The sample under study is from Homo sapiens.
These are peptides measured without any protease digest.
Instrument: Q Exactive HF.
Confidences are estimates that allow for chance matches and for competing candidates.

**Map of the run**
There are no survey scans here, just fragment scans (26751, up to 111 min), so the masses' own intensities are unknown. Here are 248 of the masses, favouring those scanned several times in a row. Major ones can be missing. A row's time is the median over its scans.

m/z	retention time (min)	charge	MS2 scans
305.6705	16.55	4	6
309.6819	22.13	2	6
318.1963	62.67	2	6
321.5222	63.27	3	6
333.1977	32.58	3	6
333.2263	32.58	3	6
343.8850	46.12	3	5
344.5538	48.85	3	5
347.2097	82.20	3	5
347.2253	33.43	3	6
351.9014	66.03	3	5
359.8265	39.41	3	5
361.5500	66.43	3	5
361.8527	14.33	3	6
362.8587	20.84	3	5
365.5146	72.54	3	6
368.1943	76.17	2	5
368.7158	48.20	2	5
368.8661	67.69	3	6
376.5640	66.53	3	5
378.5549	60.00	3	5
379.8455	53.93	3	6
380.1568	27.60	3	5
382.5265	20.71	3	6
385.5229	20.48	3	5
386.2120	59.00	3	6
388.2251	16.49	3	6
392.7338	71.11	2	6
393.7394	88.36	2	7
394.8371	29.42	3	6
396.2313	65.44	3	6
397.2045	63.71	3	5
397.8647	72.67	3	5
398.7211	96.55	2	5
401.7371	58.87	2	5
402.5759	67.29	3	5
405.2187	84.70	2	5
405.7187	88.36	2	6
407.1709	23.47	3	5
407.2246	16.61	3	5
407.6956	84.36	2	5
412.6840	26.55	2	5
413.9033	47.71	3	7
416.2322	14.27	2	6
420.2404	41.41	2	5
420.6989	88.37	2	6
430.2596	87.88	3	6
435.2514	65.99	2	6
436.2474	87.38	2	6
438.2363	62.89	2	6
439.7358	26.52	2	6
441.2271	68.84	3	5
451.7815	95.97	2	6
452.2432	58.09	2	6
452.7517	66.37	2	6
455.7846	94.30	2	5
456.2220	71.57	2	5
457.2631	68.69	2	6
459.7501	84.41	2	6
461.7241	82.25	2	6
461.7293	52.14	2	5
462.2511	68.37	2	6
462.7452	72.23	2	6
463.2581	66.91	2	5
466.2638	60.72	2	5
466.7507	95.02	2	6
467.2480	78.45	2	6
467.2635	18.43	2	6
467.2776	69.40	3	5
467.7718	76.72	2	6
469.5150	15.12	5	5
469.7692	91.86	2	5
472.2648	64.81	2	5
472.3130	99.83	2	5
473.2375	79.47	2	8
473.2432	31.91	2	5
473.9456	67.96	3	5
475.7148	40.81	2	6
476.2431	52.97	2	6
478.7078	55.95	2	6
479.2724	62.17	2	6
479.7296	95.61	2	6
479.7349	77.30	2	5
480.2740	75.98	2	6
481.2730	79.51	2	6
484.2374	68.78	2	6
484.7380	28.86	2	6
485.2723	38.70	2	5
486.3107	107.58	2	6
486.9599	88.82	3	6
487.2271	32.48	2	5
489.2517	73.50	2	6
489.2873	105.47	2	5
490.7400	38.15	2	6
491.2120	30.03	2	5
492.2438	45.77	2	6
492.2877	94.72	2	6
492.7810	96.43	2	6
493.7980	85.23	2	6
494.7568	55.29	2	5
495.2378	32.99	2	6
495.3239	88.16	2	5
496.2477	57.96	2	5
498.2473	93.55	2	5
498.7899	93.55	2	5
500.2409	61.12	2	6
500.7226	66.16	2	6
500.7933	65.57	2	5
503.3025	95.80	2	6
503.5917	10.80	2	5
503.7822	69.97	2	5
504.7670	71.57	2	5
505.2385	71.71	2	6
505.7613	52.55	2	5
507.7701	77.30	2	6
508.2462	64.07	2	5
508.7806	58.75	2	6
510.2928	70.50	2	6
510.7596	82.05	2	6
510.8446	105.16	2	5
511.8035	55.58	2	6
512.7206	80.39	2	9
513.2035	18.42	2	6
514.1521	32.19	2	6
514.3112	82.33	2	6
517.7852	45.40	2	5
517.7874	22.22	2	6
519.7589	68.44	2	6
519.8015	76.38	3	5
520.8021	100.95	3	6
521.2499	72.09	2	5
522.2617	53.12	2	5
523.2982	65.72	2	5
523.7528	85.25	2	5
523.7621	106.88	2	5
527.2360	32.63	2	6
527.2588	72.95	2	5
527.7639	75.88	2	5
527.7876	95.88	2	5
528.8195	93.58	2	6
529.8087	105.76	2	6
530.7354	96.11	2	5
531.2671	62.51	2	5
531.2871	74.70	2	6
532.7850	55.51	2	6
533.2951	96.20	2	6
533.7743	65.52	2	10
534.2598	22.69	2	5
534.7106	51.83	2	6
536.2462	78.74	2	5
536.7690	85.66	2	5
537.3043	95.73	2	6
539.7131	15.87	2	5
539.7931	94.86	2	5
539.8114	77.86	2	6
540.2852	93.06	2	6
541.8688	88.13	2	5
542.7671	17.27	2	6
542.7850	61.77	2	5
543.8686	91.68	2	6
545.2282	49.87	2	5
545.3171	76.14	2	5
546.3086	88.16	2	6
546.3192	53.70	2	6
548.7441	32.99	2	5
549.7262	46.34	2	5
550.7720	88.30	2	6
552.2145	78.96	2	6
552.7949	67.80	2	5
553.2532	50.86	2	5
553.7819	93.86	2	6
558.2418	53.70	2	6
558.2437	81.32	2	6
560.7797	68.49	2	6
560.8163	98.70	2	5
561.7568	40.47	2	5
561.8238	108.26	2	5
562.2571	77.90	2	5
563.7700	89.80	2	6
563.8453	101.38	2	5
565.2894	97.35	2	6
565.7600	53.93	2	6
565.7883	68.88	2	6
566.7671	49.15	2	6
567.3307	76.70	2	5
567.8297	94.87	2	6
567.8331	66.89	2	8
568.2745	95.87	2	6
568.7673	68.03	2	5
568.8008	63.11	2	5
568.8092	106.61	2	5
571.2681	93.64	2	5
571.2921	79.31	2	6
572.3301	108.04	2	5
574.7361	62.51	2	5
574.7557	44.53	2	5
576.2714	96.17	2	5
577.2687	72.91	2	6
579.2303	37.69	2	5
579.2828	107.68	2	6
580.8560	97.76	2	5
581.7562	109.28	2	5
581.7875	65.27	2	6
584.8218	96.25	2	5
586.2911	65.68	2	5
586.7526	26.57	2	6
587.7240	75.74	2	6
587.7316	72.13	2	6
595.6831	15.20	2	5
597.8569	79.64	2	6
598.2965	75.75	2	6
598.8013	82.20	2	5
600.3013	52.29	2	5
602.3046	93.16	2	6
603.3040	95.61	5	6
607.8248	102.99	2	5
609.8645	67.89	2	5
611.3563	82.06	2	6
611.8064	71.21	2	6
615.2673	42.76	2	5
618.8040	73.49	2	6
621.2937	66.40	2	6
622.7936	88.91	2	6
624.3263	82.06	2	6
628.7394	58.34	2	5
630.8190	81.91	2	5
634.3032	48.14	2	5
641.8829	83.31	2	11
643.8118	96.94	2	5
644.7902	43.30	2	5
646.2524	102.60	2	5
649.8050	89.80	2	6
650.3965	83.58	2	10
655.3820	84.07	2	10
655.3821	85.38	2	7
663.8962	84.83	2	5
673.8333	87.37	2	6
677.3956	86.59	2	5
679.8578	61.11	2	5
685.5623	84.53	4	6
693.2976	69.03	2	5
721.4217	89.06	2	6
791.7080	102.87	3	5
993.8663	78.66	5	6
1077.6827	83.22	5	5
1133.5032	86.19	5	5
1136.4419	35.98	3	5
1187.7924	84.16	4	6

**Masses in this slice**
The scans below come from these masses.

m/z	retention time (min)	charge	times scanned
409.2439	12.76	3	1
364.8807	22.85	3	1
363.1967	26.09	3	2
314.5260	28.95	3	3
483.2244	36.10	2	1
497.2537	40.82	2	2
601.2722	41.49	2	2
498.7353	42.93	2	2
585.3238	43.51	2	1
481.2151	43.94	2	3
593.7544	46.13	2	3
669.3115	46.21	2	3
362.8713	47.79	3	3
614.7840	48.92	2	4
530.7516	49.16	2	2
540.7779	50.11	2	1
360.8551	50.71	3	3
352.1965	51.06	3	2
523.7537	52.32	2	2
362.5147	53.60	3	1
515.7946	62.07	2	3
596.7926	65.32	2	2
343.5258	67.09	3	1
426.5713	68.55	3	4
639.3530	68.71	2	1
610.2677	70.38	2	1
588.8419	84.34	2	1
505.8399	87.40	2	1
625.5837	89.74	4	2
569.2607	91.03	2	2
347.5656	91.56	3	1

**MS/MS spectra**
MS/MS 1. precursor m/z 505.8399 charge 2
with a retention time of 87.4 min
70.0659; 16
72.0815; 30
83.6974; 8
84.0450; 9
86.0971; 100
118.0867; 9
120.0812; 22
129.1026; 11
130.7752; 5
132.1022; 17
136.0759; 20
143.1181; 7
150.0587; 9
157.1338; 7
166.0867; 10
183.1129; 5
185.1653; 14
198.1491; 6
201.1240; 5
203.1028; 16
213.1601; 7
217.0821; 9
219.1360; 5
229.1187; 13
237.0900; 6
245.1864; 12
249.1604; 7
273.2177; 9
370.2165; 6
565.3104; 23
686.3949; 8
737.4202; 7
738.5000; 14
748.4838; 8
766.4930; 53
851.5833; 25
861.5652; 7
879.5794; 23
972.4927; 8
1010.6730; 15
Marked peaks:
132.1022,y1
245.1864,y2
766.4930,b7
879.5794,b8
748.4838,b7-H2O
861.5652,b8-H2O
738.5000,a7
851.5833,a8
1010.6730,parent
70.0659,imm(P)
72.0815,imm(V)
86.0971,imm(L/I)
Shortlist:
#1 KRVPLTALL [85%]
#2 RLVKPTAII [5%]
The evidence is split between these peptides.

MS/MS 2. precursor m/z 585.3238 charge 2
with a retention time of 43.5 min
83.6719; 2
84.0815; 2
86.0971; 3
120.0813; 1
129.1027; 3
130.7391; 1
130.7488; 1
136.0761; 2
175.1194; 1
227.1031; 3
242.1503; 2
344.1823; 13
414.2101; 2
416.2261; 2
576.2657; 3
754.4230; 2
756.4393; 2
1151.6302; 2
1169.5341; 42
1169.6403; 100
Marked peaks:
175.1194,y1
416.2261,y4
756.4393,y7
414.2101,b4
754.4230,b7
1169.6403,parent
86.0971,imm(L/I)
Shortlist:
#1 ARADNLIPGSR [90%]

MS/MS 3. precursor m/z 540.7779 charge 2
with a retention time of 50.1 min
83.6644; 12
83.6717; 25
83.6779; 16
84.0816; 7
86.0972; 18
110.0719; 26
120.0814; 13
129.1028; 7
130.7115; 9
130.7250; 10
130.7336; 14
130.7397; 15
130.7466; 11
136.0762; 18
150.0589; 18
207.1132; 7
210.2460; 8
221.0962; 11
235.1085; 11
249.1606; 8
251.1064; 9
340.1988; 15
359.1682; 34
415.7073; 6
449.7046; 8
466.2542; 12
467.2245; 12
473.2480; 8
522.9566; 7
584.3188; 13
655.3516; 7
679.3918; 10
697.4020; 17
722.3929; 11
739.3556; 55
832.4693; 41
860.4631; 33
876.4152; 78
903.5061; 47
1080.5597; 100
Marked peaks:
150.0589,y1
221.0962,y2
722.3929,y6
359.1682,b3
584.3188,b5
697.4020,b6
860.4631,b7
466.2542,b8++
679.3918,b6-H2O
340.1988,b6-H2O++
832.4693,a7
1080.5597,parent
84.0816,imm(K-NH3)
86.0972,imm(L/I)
136.0762,imm(Y)
Shortlist:
#1 SRDPKLYAM [99%]

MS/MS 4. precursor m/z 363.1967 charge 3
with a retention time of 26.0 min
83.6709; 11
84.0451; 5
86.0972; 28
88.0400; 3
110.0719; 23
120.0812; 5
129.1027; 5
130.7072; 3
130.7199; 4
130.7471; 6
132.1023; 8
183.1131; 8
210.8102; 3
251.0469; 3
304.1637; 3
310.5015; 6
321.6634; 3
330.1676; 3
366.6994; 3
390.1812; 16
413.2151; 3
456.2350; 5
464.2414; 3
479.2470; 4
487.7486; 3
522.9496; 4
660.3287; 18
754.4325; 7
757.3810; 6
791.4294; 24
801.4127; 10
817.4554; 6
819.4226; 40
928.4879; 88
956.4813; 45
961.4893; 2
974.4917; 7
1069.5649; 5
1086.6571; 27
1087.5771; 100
Marked peaks:
132.1023,y1
413.2151,y4
366.6994,b6++
819.4226,b7
956.4813,b8
801.4127,b7-H2O
791.4294,a7
928.4879,a8
1087.5771,parent
84.0451,imm(Q-NH3)
86.0972,imm(L/I)
110.0719,imm(H)
120.0812,imm(F)
Shortlist:
#1 RRFSQGSHL [98%]

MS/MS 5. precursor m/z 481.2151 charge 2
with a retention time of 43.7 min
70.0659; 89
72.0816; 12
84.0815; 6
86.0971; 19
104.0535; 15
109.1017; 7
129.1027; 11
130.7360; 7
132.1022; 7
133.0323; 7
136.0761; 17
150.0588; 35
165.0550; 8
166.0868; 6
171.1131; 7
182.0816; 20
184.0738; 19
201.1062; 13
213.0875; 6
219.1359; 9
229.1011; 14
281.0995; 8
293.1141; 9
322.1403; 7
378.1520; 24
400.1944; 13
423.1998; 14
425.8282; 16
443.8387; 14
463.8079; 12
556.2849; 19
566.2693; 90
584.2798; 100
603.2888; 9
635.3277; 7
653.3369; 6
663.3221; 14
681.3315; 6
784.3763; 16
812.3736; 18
Marked peaks:
150.0588,y1
281.0995,y2
378.1520,y3
400.1944,b4
584.2798,b6
681.3315,b7
812.3736,b8
566.2693,b6-H2O
663.3221,b7-H2O
556.2849,a6
653.3369,a7
784.3763,a8
201.1062,int. PM-CO
229.1011,int. PM
70.0659,imm(P)
104.0535,imm(M)
Shortlist:
#1 RDGAPSPMM [99%]

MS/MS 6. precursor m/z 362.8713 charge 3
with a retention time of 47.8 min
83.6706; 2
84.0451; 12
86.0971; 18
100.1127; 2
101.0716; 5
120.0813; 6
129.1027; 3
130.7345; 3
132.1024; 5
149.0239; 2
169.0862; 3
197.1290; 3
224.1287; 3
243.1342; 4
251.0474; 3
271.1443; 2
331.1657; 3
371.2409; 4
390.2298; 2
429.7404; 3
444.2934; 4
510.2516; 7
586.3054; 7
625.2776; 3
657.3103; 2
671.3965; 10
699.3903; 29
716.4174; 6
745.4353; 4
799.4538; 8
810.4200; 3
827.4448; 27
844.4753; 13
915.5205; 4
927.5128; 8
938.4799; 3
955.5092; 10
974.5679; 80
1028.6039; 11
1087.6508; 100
Marked peaks:
132.1024,y1
586.3054,b5
699.3903,b6
827.4448,b7
955.5092,b8
243.1342,y2-NH3
810.4200,b7-NH3
938.4799,b8-NH3
671.3965,a6
799.4538,a7
927.5128,a8
84.0451,imm(Q-NH3)
86.0971,imm(L/I)
101.0716,imm(Q)
Shortlist:
#1 RRDSALQQL [98%]

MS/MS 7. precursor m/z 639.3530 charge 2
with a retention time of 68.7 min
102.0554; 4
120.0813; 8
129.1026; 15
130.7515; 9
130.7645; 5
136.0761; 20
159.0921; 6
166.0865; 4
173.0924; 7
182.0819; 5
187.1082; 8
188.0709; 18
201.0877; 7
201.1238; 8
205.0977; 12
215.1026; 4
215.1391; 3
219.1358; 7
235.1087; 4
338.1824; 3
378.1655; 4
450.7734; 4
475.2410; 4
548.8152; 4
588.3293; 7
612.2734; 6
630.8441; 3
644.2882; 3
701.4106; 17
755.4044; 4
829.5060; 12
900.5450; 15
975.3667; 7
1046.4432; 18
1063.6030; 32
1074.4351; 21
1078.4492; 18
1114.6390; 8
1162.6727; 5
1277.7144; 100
Marked peaks:
182.0819,y1
338.1824,y2
475.2410,y3
588.3293,y4
701.4106,y5
829.5060,y6
900.5450,y7
450.7734,y7++
1063.6030,y8
1162.6727,y9
215.1026,b2
378.1655,b3
548.8152,b9++
187.1082,a2
630.8441,parent-NH3++
136.0761,imm(Y)
Shortlist:
#1 DVYAKLLHRY [99%]

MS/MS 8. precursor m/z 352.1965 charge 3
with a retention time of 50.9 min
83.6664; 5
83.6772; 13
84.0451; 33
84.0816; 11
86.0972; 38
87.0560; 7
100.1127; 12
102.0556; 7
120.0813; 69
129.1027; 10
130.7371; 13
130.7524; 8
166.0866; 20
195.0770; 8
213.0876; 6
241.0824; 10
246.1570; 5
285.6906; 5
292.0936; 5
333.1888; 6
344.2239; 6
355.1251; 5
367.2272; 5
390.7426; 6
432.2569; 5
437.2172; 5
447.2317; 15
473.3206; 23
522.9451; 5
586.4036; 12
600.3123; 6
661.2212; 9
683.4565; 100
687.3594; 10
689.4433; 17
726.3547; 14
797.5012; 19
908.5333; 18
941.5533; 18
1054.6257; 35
Marked peaks: no ion series assigned
Shortlist: no reliable match

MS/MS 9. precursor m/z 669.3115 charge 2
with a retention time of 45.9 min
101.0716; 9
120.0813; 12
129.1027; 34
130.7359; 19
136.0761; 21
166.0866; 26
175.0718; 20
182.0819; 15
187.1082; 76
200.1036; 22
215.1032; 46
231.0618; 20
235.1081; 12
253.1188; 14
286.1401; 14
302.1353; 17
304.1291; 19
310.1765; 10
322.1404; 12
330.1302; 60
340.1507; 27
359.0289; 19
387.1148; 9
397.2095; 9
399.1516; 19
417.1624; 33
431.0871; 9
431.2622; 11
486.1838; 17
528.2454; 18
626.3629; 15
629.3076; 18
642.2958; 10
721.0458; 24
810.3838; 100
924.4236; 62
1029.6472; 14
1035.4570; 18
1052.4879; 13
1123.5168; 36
Marked peaks:
182.0819,y1
310.1765,y2
397.2095,y3
642.2958,y5
924.4236,y8
1052.4879,y9
1123.5168,y10
215.1032,b2
286.1401,b3
528.2454,b5
810.3838,b8
1035.4570,y9-NH3
187.1082,a2
200.1036,int. AQ
629.3076,int. PANMSK
101.0716,imm(Q)
136.0761,imm(Y)
Shortlist:
#1 DVAQNPANMSKY [99%]

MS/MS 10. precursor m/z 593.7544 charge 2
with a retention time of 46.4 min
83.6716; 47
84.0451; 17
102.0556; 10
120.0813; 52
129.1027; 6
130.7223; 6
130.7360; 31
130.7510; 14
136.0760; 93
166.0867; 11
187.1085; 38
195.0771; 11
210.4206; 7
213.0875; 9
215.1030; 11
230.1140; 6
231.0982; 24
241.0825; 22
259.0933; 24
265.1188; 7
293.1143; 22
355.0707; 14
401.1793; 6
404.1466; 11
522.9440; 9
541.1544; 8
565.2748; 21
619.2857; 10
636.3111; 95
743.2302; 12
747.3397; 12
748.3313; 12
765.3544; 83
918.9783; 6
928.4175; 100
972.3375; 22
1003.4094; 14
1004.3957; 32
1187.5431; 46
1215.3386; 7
Marked peaks:
166.0867,y1
565.2748,y4
636.3111,y5
765.3544,y6
928.4175,y7
259.0933,b2
619.2857,y5-NH3
747.3397,y6-H2O
748.3313,y6-NH3
241.0825,b2-H2O
404.1466,b3-H2O
1003.4094,b8-H2O
1004.3957,b8-NH3
102.0556,a1
231.0982,a2
265.1188,int. EY-CO
293.1143,int. EY
84.0451,imm(E-H2O)
120.0813,imm(F)
136.0760,imm(Y)
Shortlist:
#1 EEYEARENF [99%]

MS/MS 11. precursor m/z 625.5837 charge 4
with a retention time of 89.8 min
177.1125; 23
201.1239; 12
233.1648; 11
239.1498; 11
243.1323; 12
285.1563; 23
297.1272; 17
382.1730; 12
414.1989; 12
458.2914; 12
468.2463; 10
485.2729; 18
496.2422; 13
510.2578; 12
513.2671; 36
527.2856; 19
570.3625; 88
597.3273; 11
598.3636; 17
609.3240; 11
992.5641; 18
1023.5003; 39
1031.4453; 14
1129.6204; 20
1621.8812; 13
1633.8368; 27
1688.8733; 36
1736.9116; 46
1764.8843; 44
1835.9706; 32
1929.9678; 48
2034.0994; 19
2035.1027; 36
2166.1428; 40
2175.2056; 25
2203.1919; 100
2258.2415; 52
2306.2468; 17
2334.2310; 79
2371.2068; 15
Marked peaks:
297.1272,y2
1929.9678,y16
2371.2068,y20
570.3625,b5
1621.8812,b13
1736.9116,b14
1835.9706,b15
2035.1027,b17
2203.1919,b19
2334.2310,b20
1023.5003,y9-H2O
2175.2056,a19
2306.2468,a20
Shortlist:
#1 KKVVDPFSKKDWYDVKAPAMF [90%]

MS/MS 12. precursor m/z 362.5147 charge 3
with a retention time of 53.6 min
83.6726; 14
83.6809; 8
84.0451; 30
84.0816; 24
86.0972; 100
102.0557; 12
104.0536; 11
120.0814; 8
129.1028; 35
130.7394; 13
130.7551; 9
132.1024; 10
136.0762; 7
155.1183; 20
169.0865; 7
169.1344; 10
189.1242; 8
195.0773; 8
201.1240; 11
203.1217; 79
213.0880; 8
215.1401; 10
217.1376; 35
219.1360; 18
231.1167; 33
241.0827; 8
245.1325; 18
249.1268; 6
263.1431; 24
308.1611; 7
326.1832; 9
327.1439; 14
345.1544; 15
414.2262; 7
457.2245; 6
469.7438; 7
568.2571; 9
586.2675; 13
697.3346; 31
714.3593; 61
Marked peaks:
132.1024,y1
189.1242,y2
326.1832,y3
457.2245,y4
586.2675,y5
714.3593,y6
414.2262,y7++
568.2571,y5-H2O
697.3346,y6-NH3
469.7438,y8-H2O++
241.0827,b2-H2O
102.0557,a1
84.0451,imm(E-H2O)
84.0816,imm(K-NH3)
86.0972,imm(L/I)
104.0536,imm(M)
Shortlist:
#1 EEIKEMHGL [99%]

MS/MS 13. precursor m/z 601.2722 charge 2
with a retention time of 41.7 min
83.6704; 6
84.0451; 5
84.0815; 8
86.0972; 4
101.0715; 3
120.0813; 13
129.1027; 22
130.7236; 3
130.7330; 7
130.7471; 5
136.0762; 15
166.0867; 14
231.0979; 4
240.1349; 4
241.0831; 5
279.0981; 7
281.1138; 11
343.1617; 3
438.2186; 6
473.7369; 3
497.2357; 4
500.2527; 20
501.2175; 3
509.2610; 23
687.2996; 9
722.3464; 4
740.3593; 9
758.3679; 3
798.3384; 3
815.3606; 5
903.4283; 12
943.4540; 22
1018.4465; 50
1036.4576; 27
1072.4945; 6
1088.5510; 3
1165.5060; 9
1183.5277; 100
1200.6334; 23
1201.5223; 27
Marked peaks:
166.0867,y1
281.1138,y2
687.2996,y5
815.3606,y6
943.4540,y7
1072.4945,y8
758.3679,b6
1036.4576,b8
798.3384,y6-NH3
241.0831,b2-H2O
497.2357,b4-H2O
740.3593,b6-H2O
903.4283,b7-H2O
1018.4465,b8-H2O
231.0979,a2
279.0981,int. DY
84.0451,imm(E-H2O)
84.0815,imm(K-NH3)
101.0715,imm(Q)
120.0813,imm(F)
136.0762,imm(Y)
Shortlist:
#1 EEKQKDYDF [99%]

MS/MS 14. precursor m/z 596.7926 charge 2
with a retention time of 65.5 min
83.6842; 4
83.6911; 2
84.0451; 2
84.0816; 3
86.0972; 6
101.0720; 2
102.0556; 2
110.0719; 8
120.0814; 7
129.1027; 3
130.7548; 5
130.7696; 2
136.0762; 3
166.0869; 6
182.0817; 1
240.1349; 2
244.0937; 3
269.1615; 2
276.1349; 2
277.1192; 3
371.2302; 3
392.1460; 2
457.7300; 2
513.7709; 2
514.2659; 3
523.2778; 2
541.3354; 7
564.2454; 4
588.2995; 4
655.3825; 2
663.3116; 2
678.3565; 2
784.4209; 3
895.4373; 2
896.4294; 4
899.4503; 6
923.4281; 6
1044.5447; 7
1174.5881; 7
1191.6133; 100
Marked peaks:
166.0869,y1
371.2302,b3
541.3354,b5
655.3825,b6
784.4209,b7
899.4503,b8
276.1349,y2-H2O
277.1192,y2-NH3
392.1460,y3-NH3
240.1349,b2-H2O
84.0451,imm(E-H2O)
84.0816,imm(K-NH3)
86.0972,imm(L/I)
101.0720,imm(Q)
102.0556,imm(E)
120.0814,imm(F)
Shortlist:
#1 KEIGINEDQF [90%]

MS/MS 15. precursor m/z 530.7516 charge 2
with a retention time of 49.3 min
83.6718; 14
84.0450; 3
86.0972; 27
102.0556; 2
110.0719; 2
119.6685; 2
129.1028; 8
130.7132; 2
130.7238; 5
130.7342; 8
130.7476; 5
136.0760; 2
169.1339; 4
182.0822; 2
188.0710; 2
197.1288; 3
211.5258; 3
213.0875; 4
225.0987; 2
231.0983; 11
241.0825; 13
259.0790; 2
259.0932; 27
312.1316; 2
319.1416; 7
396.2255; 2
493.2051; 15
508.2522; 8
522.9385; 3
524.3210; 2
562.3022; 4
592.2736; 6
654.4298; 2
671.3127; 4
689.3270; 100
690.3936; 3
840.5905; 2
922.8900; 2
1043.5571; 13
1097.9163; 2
Marked peaks:
182.0822,y1
319.1416,y2
493.2051,y4
592.2736,y5
689.3270,y6
259.0932,b2
671.3127,y6-H2O
241.0825,b2-H2O
102.0556,a1
231.0983,a2
169.1339,int. PV-CO
197.1288,int. PV
225.0987,int. SH
312.1316,int. SSH
508.2522,int. PVSSH
84.0450,imm(E-H2O)
86.0972,imm(L/I)
110.0719,imm(H)
136.0760,imm(Y)
Shortlist:
#1 EEIPVSSHY [99%]

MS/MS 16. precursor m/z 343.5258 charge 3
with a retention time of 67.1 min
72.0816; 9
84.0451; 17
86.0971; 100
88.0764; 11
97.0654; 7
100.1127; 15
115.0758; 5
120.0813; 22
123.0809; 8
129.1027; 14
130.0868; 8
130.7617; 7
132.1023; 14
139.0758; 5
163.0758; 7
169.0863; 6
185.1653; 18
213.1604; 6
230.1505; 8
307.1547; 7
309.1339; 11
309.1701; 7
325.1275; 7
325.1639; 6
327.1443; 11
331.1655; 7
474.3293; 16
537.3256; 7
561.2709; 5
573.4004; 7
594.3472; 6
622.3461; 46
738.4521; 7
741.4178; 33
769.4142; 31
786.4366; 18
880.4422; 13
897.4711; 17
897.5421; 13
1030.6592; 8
Marked peaks:
132.1023,y1
622.3461,b6
769.4142,b7
897.4711,b8
880.4422,b8-NH3
594.3472,a6
741.4178,a7
84.0451,imm(Q-NH3)
86.0971,imm(L/I)
120.0813,imm(F)
Shortlist:
#1 GRITHGFQL [85%]

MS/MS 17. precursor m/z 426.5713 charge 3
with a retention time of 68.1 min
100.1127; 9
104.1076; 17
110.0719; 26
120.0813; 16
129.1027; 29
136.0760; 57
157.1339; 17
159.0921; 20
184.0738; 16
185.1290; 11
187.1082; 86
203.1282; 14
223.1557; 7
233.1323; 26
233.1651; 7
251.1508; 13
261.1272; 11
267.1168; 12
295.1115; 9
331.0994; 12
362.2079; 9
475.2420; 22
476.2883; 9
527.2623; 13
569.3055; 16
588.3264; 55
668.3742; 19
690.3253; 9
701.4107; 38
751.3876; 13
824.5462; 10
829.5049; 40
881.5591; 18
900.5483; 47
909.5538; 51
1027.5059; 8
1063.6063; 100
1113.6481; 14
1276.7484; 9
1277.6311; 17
The same neutral mass as scan 7, at another charge. The peaks in common include that scan's y3, y4, y5, y6, y7 and y8.
Marked peaks:
475.2420,y3
588.3264,y4
701.4107,y5
829.5049,y6
900.5483,y7
1063.6063,y8
187.1082,a2
476.2883,int. YAKL
110.0719,imm(H)
136.0760,imm(Y)
Shortlist:
#1 DVYAKLLHRY [99%]
Probably co-isolated: HLFEYYHRL, 3+, precursor 426.55. Ions: b2 251.1508, b4 527.2623, b5 690.3253, y5 751.3876, y7 1027.5059

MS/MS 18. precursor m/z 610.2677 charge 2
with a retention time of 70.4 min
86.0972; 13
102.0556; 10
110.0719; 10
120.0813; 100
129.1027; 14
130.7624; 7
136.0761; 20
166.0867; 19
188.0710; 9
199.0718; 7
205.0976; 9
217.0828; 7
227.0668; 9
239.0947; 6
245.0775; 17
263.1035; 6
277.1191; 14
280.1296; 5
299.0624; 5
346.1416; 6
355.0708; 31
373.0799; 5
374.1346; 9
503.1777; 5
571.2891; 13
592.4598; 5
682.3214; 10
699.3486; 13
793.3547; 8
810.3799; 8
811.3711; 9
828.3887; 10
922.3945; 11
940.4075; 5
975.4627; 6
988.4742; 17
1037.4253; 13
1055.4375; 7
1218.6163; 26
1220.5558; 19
Marked peaks:
166.0867,y1
280.1296,y2
571.2891,y4
699.3486,y5
828.3887,y6
975.4627,y7
245.0775,b2
940.4075,b7
263.1035,y2-NH3
682.3214,y5-NH3
810.3799,y6-H2O
811.3711,y6-NH3
227.0668,b2-H2O
374.1346,b3-H2O
503.1777,b4-H2O
922.3945,b7-H2O
1037.4253,b8-NH3
102.0556,a1
217.0828,a2
277.1191,int. FE
120.0813,imm(F)
136.0761,imm(Y)
Shortlist:
#1 EDFEQKYNF [99%]

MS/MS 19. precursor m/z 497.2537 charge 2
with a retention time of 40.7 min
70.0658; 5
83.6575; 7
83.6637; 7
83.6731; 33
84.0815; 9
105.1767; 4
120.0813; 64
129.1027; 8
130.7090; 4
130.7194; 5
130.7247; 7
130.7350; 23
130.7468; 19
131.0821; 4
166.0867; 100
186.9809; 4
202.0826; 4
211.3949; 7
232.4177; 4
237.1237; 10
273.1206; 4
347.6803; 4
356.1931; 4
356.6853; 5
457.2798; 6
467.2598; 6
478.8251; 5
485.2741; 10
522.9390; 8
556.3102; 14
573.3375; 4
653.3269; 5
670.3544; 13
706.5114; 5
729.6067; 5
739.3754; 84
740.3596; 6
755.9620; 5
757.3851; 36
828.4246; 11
Marked peaks:
166.0867,y1
237.1237,y2
485.2741,b4
556.3102,b5
670.3544,b6
757.3851,b7
828.4246,b8
467.2598,b4-H2O
653.3269,b6-NH3
739.3754,b7-H2O
740.3596,b7-NH3
457.2798,a4
202.0826,int. NS
273.1206,int. ANS
84.0815,imm(K-NH3)
120.0813,imm(F)
Shortlist:
#1 KEQVANSAF [99%]

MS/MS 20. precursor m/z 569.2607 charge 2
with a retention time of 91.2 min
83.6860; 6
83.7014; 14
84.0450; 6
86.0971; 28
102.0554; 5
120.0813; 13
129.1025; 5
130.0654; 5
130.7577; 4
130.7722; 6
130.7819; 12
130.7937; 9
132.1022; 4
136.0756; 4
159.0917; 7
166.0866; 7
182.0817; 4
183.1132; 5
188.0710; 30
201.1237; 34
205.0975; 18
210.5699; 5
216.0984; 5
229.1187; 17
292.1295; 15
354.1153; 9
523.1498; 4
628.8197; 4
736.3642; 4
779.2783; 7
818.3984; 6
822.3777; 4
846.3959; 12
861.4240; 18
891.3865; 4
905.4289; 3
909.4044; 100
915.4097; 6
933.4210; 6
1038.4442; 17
Marked peaks:
205.0975,y1
292.1295,y2
822.3777,y6
909.4044,y7
1038.4442,y8
229.1187,b2
846.3959,b7
933.4210,b8
891.3865,y7-H2O
915.4097,b8-H2O
201.1237,a2
818.3984,a7
905.4289,a8
84.0450,imm(E-H2O)
102.0554,imm(E)
159.0917,imm(W)
Shortlist:
#1 VESGRMWSW [99%]

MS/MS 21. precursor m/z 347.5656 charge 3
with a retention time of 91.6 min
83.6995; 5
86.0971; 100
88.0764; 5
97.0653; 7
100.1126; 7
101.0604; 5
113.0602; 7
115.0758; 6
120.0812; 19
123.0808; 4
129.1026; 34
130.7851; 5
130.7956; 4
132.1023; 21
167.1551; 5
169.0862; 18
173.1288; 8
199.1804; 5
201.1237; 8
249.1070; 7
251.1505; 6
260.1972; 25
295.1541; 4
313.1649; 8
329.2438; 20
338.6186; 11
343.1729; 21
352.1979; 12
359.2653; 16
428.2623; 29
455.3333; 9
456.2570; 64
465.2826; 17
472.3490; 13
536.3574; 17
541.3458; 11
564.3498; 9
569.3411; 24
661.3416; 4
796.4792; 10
Marked peaks:
132.1023,y1
260.1972,y2
359.2653,y3
472.3490,y4
343.1729,b3
456.2570,b4
569.3411,b5
428.2623,a4
541.3458,a5
86.0971,imm(L/I)
Shortlist:
#1 REGLLIVKL [99%]

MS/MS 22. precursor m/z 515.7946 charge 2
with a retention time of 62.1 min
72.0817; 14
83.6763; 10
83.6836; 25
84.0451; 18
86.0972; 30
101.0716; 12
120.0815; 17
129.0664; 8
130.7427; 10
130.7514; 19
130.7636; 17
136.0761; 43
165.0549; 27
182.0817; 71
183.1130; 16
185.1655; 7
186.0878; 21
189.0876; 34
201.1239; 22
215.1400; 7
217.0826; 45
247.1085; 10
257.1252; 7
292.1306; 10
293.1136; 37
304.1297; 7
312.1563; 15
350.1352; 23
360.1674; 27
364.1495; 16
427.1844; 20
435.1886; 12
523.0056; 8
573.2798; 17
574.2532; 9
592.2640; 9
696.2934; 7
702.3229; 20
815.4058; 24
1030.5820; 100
Marked peaks: no ion series assigned
Shortlist: no peptide assigned

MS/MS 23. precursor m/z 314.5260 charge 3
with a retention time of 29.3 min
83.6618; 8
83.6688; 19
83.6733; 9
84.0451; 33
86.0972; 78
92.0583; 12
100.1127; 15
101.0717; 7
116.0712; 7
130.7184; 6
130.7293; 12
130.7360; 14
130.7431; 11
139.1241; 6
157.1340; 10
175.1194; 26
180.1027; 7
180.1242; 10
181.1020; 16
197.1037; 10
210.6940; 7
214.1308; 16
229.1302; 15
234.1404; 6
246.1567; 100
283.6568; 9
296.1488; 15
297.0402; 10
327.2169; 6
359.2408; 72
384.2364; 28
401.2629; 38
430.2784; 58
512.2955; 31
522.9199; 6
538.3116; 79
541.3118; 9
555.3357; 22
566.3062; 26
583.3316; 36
Marked peaks:
175.1194,y1
246.1567,y2
359.2408,y3
180.1242,y3++
430.2784,y4
214.1308,b2
327.2169,b3
384.2364,b4
512.2955,b5
583.3316,b6
229.1302,y2-NH3
541.3118,y5-NH3
197.1037,b2-NH3
566.3062,b6-NH3
283.6568,b6-NH3++
555.3357,a6
84.0451,imm(Q-NH3)
86.0972,imm(L/I)
101.0717,imm(Q)
Shortlist:
#1 GRIGQAIAR [99%]

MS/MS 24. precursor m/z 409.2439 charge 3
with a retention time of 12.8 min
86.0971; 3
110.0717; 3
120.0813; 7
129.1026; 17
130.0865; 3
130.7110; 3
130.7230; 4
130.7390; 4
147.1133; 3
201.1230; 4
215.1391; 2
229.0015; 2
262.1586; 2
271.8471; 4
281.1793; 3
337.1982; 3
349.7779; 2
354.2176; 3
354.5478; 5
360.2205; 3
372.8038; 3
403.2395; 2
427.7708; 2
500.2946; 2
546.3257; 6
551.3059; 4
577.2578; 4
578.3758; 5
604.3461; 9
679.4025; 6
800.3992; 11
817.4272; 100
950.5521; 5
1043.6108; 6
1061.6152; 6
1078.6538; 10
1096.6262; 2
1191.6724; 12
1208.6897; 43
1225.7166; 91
Marked peaks:
578.3758,y4
354.2176,y5++
281.1793,y4-NH3++
1043.6108,b8-NH3
403.2395,parent-H2O+++
1225.7166,parent
120.0813,imm(F)
Shortlist:
#1 KRYAEKRKF [90%]

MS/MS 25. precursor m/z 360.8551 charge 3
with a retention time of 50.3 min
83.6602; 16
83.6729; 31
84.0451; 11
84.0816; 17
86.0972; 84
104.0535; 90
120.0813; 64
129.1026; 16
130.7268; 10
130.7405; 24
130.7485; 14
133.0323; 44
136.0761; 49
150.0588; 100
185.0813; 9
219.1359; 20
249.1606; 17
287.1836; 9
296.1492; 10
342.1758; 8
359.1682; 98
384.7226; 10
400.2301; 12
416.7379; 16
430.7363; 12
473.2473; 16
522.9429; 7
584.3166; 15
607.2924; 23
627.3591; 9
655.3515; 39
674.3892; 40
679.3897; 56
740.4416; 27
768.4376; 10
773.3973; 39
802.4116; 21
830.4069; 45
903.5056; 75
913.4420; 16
The same neutral mass as scan 3, at another charge and at about the same time. Recurring here: that scan's b3, b5 and y1.
Marked peaks:
150.0588,y1
359.1682,b3
584.3166,b5
430.7363,b7++
679.3897,b6-H2O
84.0816,imm(K-NH3)
86.0972,imm(L/I)
104.0535,imm(M)
136.0761,imm(Y)
Shortlist:
#1 SRDPKLYAM [99%]

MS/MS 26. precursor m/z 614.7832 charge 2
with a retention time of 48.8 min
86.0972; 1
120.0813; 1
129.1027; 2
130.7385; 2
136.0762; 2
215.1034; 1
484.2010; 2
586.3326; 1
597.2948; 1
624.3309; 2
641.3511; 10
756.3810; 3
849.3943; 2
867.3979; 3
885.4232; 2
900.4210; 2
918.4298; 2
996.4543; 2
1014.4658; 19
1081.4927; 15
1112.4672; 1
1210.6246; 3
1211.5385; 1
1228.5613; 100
Marked peaks:
641.3511,y4
756.3810,y5
885.4232,y6
1014.4658,y7
215.1034,b2
900.4210,b7
624.3309,y4-NH3
996.4543,y7-H2O
1112.4672,y8-NH3
1228.5613,parent
120.0813,imm(F)
136.0762,imm(Y)
Shortlist:
#1 VDEEDRRYF [99%]

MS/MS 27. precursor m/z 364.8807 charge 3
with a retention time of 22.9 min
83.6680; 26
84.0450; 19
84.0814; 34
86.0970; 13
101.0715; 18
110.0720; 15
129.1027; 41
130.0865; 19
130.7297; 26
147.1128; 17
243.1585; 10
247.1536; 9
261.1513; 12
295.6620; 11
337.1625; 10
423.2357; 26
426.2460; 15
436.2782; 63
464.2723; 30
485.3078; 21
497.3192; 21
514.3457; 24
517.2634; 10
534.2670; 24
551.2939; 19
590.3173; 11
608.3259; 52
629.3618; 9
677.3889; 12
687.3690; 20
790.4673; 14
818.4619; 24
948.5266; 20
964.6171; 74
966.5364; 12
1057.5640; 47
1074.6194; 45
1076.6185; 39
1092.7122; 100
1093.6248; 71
Marked peaks:
147.1128,y1
485.3078,y4
243.1585,y4++
629.3618,y6
464.2723,b4
261.1513,b5++
608.3259,b6
818.4619,b8
129.1027,y1-H2O
130.0865,y1-NH3
590.3173,b6-H2O
295.6620,b6-H2O++
687.3690,b7-H2O
436.2782,a4
790.4673,a8
84.0450,imm(Q-NH3)
84.0814,imm(K-NH3)
86.0970,imm(L/I)
101.0715,imm(Q)
110.0720,imm(H)
Shortlist:
#1 GRIHGSPLQK [99%]

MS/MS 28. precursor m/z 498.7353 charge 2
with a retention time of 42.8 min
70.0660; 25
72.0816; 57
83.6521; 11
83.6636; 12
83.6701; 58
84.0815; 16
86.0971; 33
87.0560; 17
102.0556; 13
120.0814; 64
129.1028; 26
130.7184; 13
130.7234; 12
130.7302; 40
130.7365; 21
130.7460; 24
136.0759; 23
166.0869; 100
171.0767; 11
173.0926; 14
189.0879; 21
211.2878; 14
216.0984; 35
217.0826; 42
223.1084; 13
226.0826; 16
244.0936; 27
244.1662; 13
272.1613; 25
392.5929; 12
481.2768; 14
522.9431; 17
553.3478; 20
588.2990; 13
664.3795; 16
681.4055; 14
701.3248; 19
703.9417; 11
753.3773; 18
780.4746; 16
Marked peaks: no ion series assigned
Shortlist: none found

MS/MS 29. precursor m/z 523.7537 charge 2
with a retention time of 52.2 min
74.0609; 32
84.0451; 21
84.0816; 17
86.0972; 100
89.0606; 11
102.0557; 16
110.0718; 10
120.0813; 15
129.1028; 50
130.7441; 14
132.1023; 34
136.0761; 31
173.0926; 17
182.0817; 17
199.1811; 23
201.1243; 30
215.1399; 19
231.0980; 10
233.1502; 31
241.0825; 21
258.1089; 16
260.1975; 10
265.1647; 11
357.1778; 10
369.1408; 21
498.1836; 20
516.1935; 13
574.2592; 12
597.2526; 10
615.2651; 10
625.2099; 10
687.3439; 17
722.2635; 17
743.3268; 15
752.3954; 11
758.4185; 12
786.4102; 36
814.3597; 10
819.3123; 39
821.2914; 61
Marked peaks:
132.1023,y1
233.1502,y2
516.1935,b4
615.2651,b5
743.3268,b6
814.3597,b7
215.1399,y2-H2O
241.0825,b2-H2O
369.1408,b3-H2O
498.1836,b4-H2O
597.2526,b5-H2O
102.0557,a1
231.0980,a2
357.1778,int. QEV
74.0609,imm(T)
84.0451,imm(E-H2O)
86.0972,imm(L/I)
Shortlist:
#1 EEQEVQATL [99%]

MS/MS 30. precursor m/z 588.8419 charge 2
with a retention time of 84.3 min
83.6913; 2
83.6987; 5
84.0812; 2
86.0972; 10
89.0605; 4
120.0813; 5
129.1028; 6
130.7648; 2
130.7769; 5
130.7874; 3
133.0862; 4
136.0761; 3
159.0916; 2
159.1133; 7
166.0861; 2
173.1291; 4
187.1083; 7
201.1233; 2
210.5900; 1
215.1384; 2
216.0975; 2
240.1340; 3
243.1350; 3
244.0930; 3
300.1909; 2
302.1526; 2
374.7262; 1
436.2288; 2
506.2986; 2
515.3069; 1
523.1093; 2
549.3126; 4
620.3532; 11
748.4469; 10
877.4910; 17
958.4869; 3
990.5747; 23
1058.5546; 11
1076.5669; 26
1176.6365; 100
Marked peaks:
166.0861,y1
436.2288,y3
549.3126,y4
620.3532,y5
748.4469,y6
374.7262,y6++
877.4910,y7
990.5747,y8
187.1083,b2
300.1909,b3
506.2986,b9++
159.1133,a2
84.0812,imm(K-NH3)
86.0972,imm(L/I)
120.0813,imm(F)
Shortlist:
#1 SVIEKALRNF [99%]

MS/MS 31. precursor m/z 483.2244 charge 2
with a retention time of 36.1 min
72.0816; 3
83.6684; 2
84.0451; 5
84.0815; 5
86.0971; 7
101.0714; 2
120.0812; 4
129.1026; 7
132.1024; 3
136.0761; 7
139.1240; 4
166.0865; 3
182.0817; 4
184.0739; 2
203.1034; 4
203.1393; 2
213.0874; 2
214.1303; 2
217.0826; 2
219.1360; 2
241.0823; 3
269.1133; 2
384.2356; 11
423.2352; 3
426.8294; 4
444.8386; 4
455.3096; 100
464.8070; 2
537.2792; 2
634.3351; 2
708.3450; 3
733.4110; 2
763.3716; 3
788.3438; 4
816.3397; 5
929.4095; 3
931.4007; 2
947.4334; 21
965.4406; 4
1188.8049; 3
Marked peaks:
132.1024,y1
423.2352,y4
537.2792,y5
708.3450,y7
241.0823,b2-NH3
816.3397,b8-H2O
101.0714,a1
965.4406,parent
84.0451,imm(E-H2O)
86.0971,imm(L/I)
Shortlist:
#1 QEGNNGPHL [90%]

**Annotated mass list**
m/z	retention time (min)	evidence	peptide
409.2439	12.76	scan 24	KRYAEKRKF
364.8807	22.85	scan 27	GRIHGSPLQK
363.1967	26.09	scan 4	RRFSQGSHL
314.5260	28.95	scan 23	GRIGQAIAR
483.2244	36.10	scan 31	QEGNNGPHL
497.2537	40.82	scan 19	KEQVANSAF
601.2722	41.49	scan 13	EEKQKDYDF
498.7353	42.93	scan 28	unknown
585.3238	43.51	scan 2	ARADNLIPGSR
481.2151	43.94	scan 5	RDGAPSPMM
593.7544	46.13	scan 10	EEYEARENF
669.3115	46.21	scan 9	DVAQNPANMSKY
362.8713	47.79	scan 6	RRDSALQQL
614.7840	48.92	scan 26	VDEEDRRYF
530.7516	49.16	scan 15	EEIPVSSHY
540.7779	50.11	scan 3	SRDPKLYAM
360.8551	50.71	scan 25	SRDPKLYAM
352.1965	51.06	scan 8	unknown
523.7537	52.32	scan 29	EEQEVQATL
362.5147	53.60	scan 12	EEIKEMHGL
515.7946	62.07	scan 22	unknown
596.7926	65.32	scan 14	KEIGINEDQF
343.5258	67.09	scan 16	GRITHGFQL
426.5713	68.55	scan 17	DVYAKLLHRY
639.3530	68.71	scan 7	DVYAKLLHRY
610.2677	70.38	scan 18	EDFEQKYNF
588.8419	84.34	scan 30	SVIEKALRNF
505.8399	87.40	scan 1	KRVPLTALL
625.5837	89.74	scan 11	KKVVDPFSKKDWYDVKAPAMF
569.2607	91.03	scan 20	VESGRMWSW
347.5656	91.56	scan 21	REGLLIVKL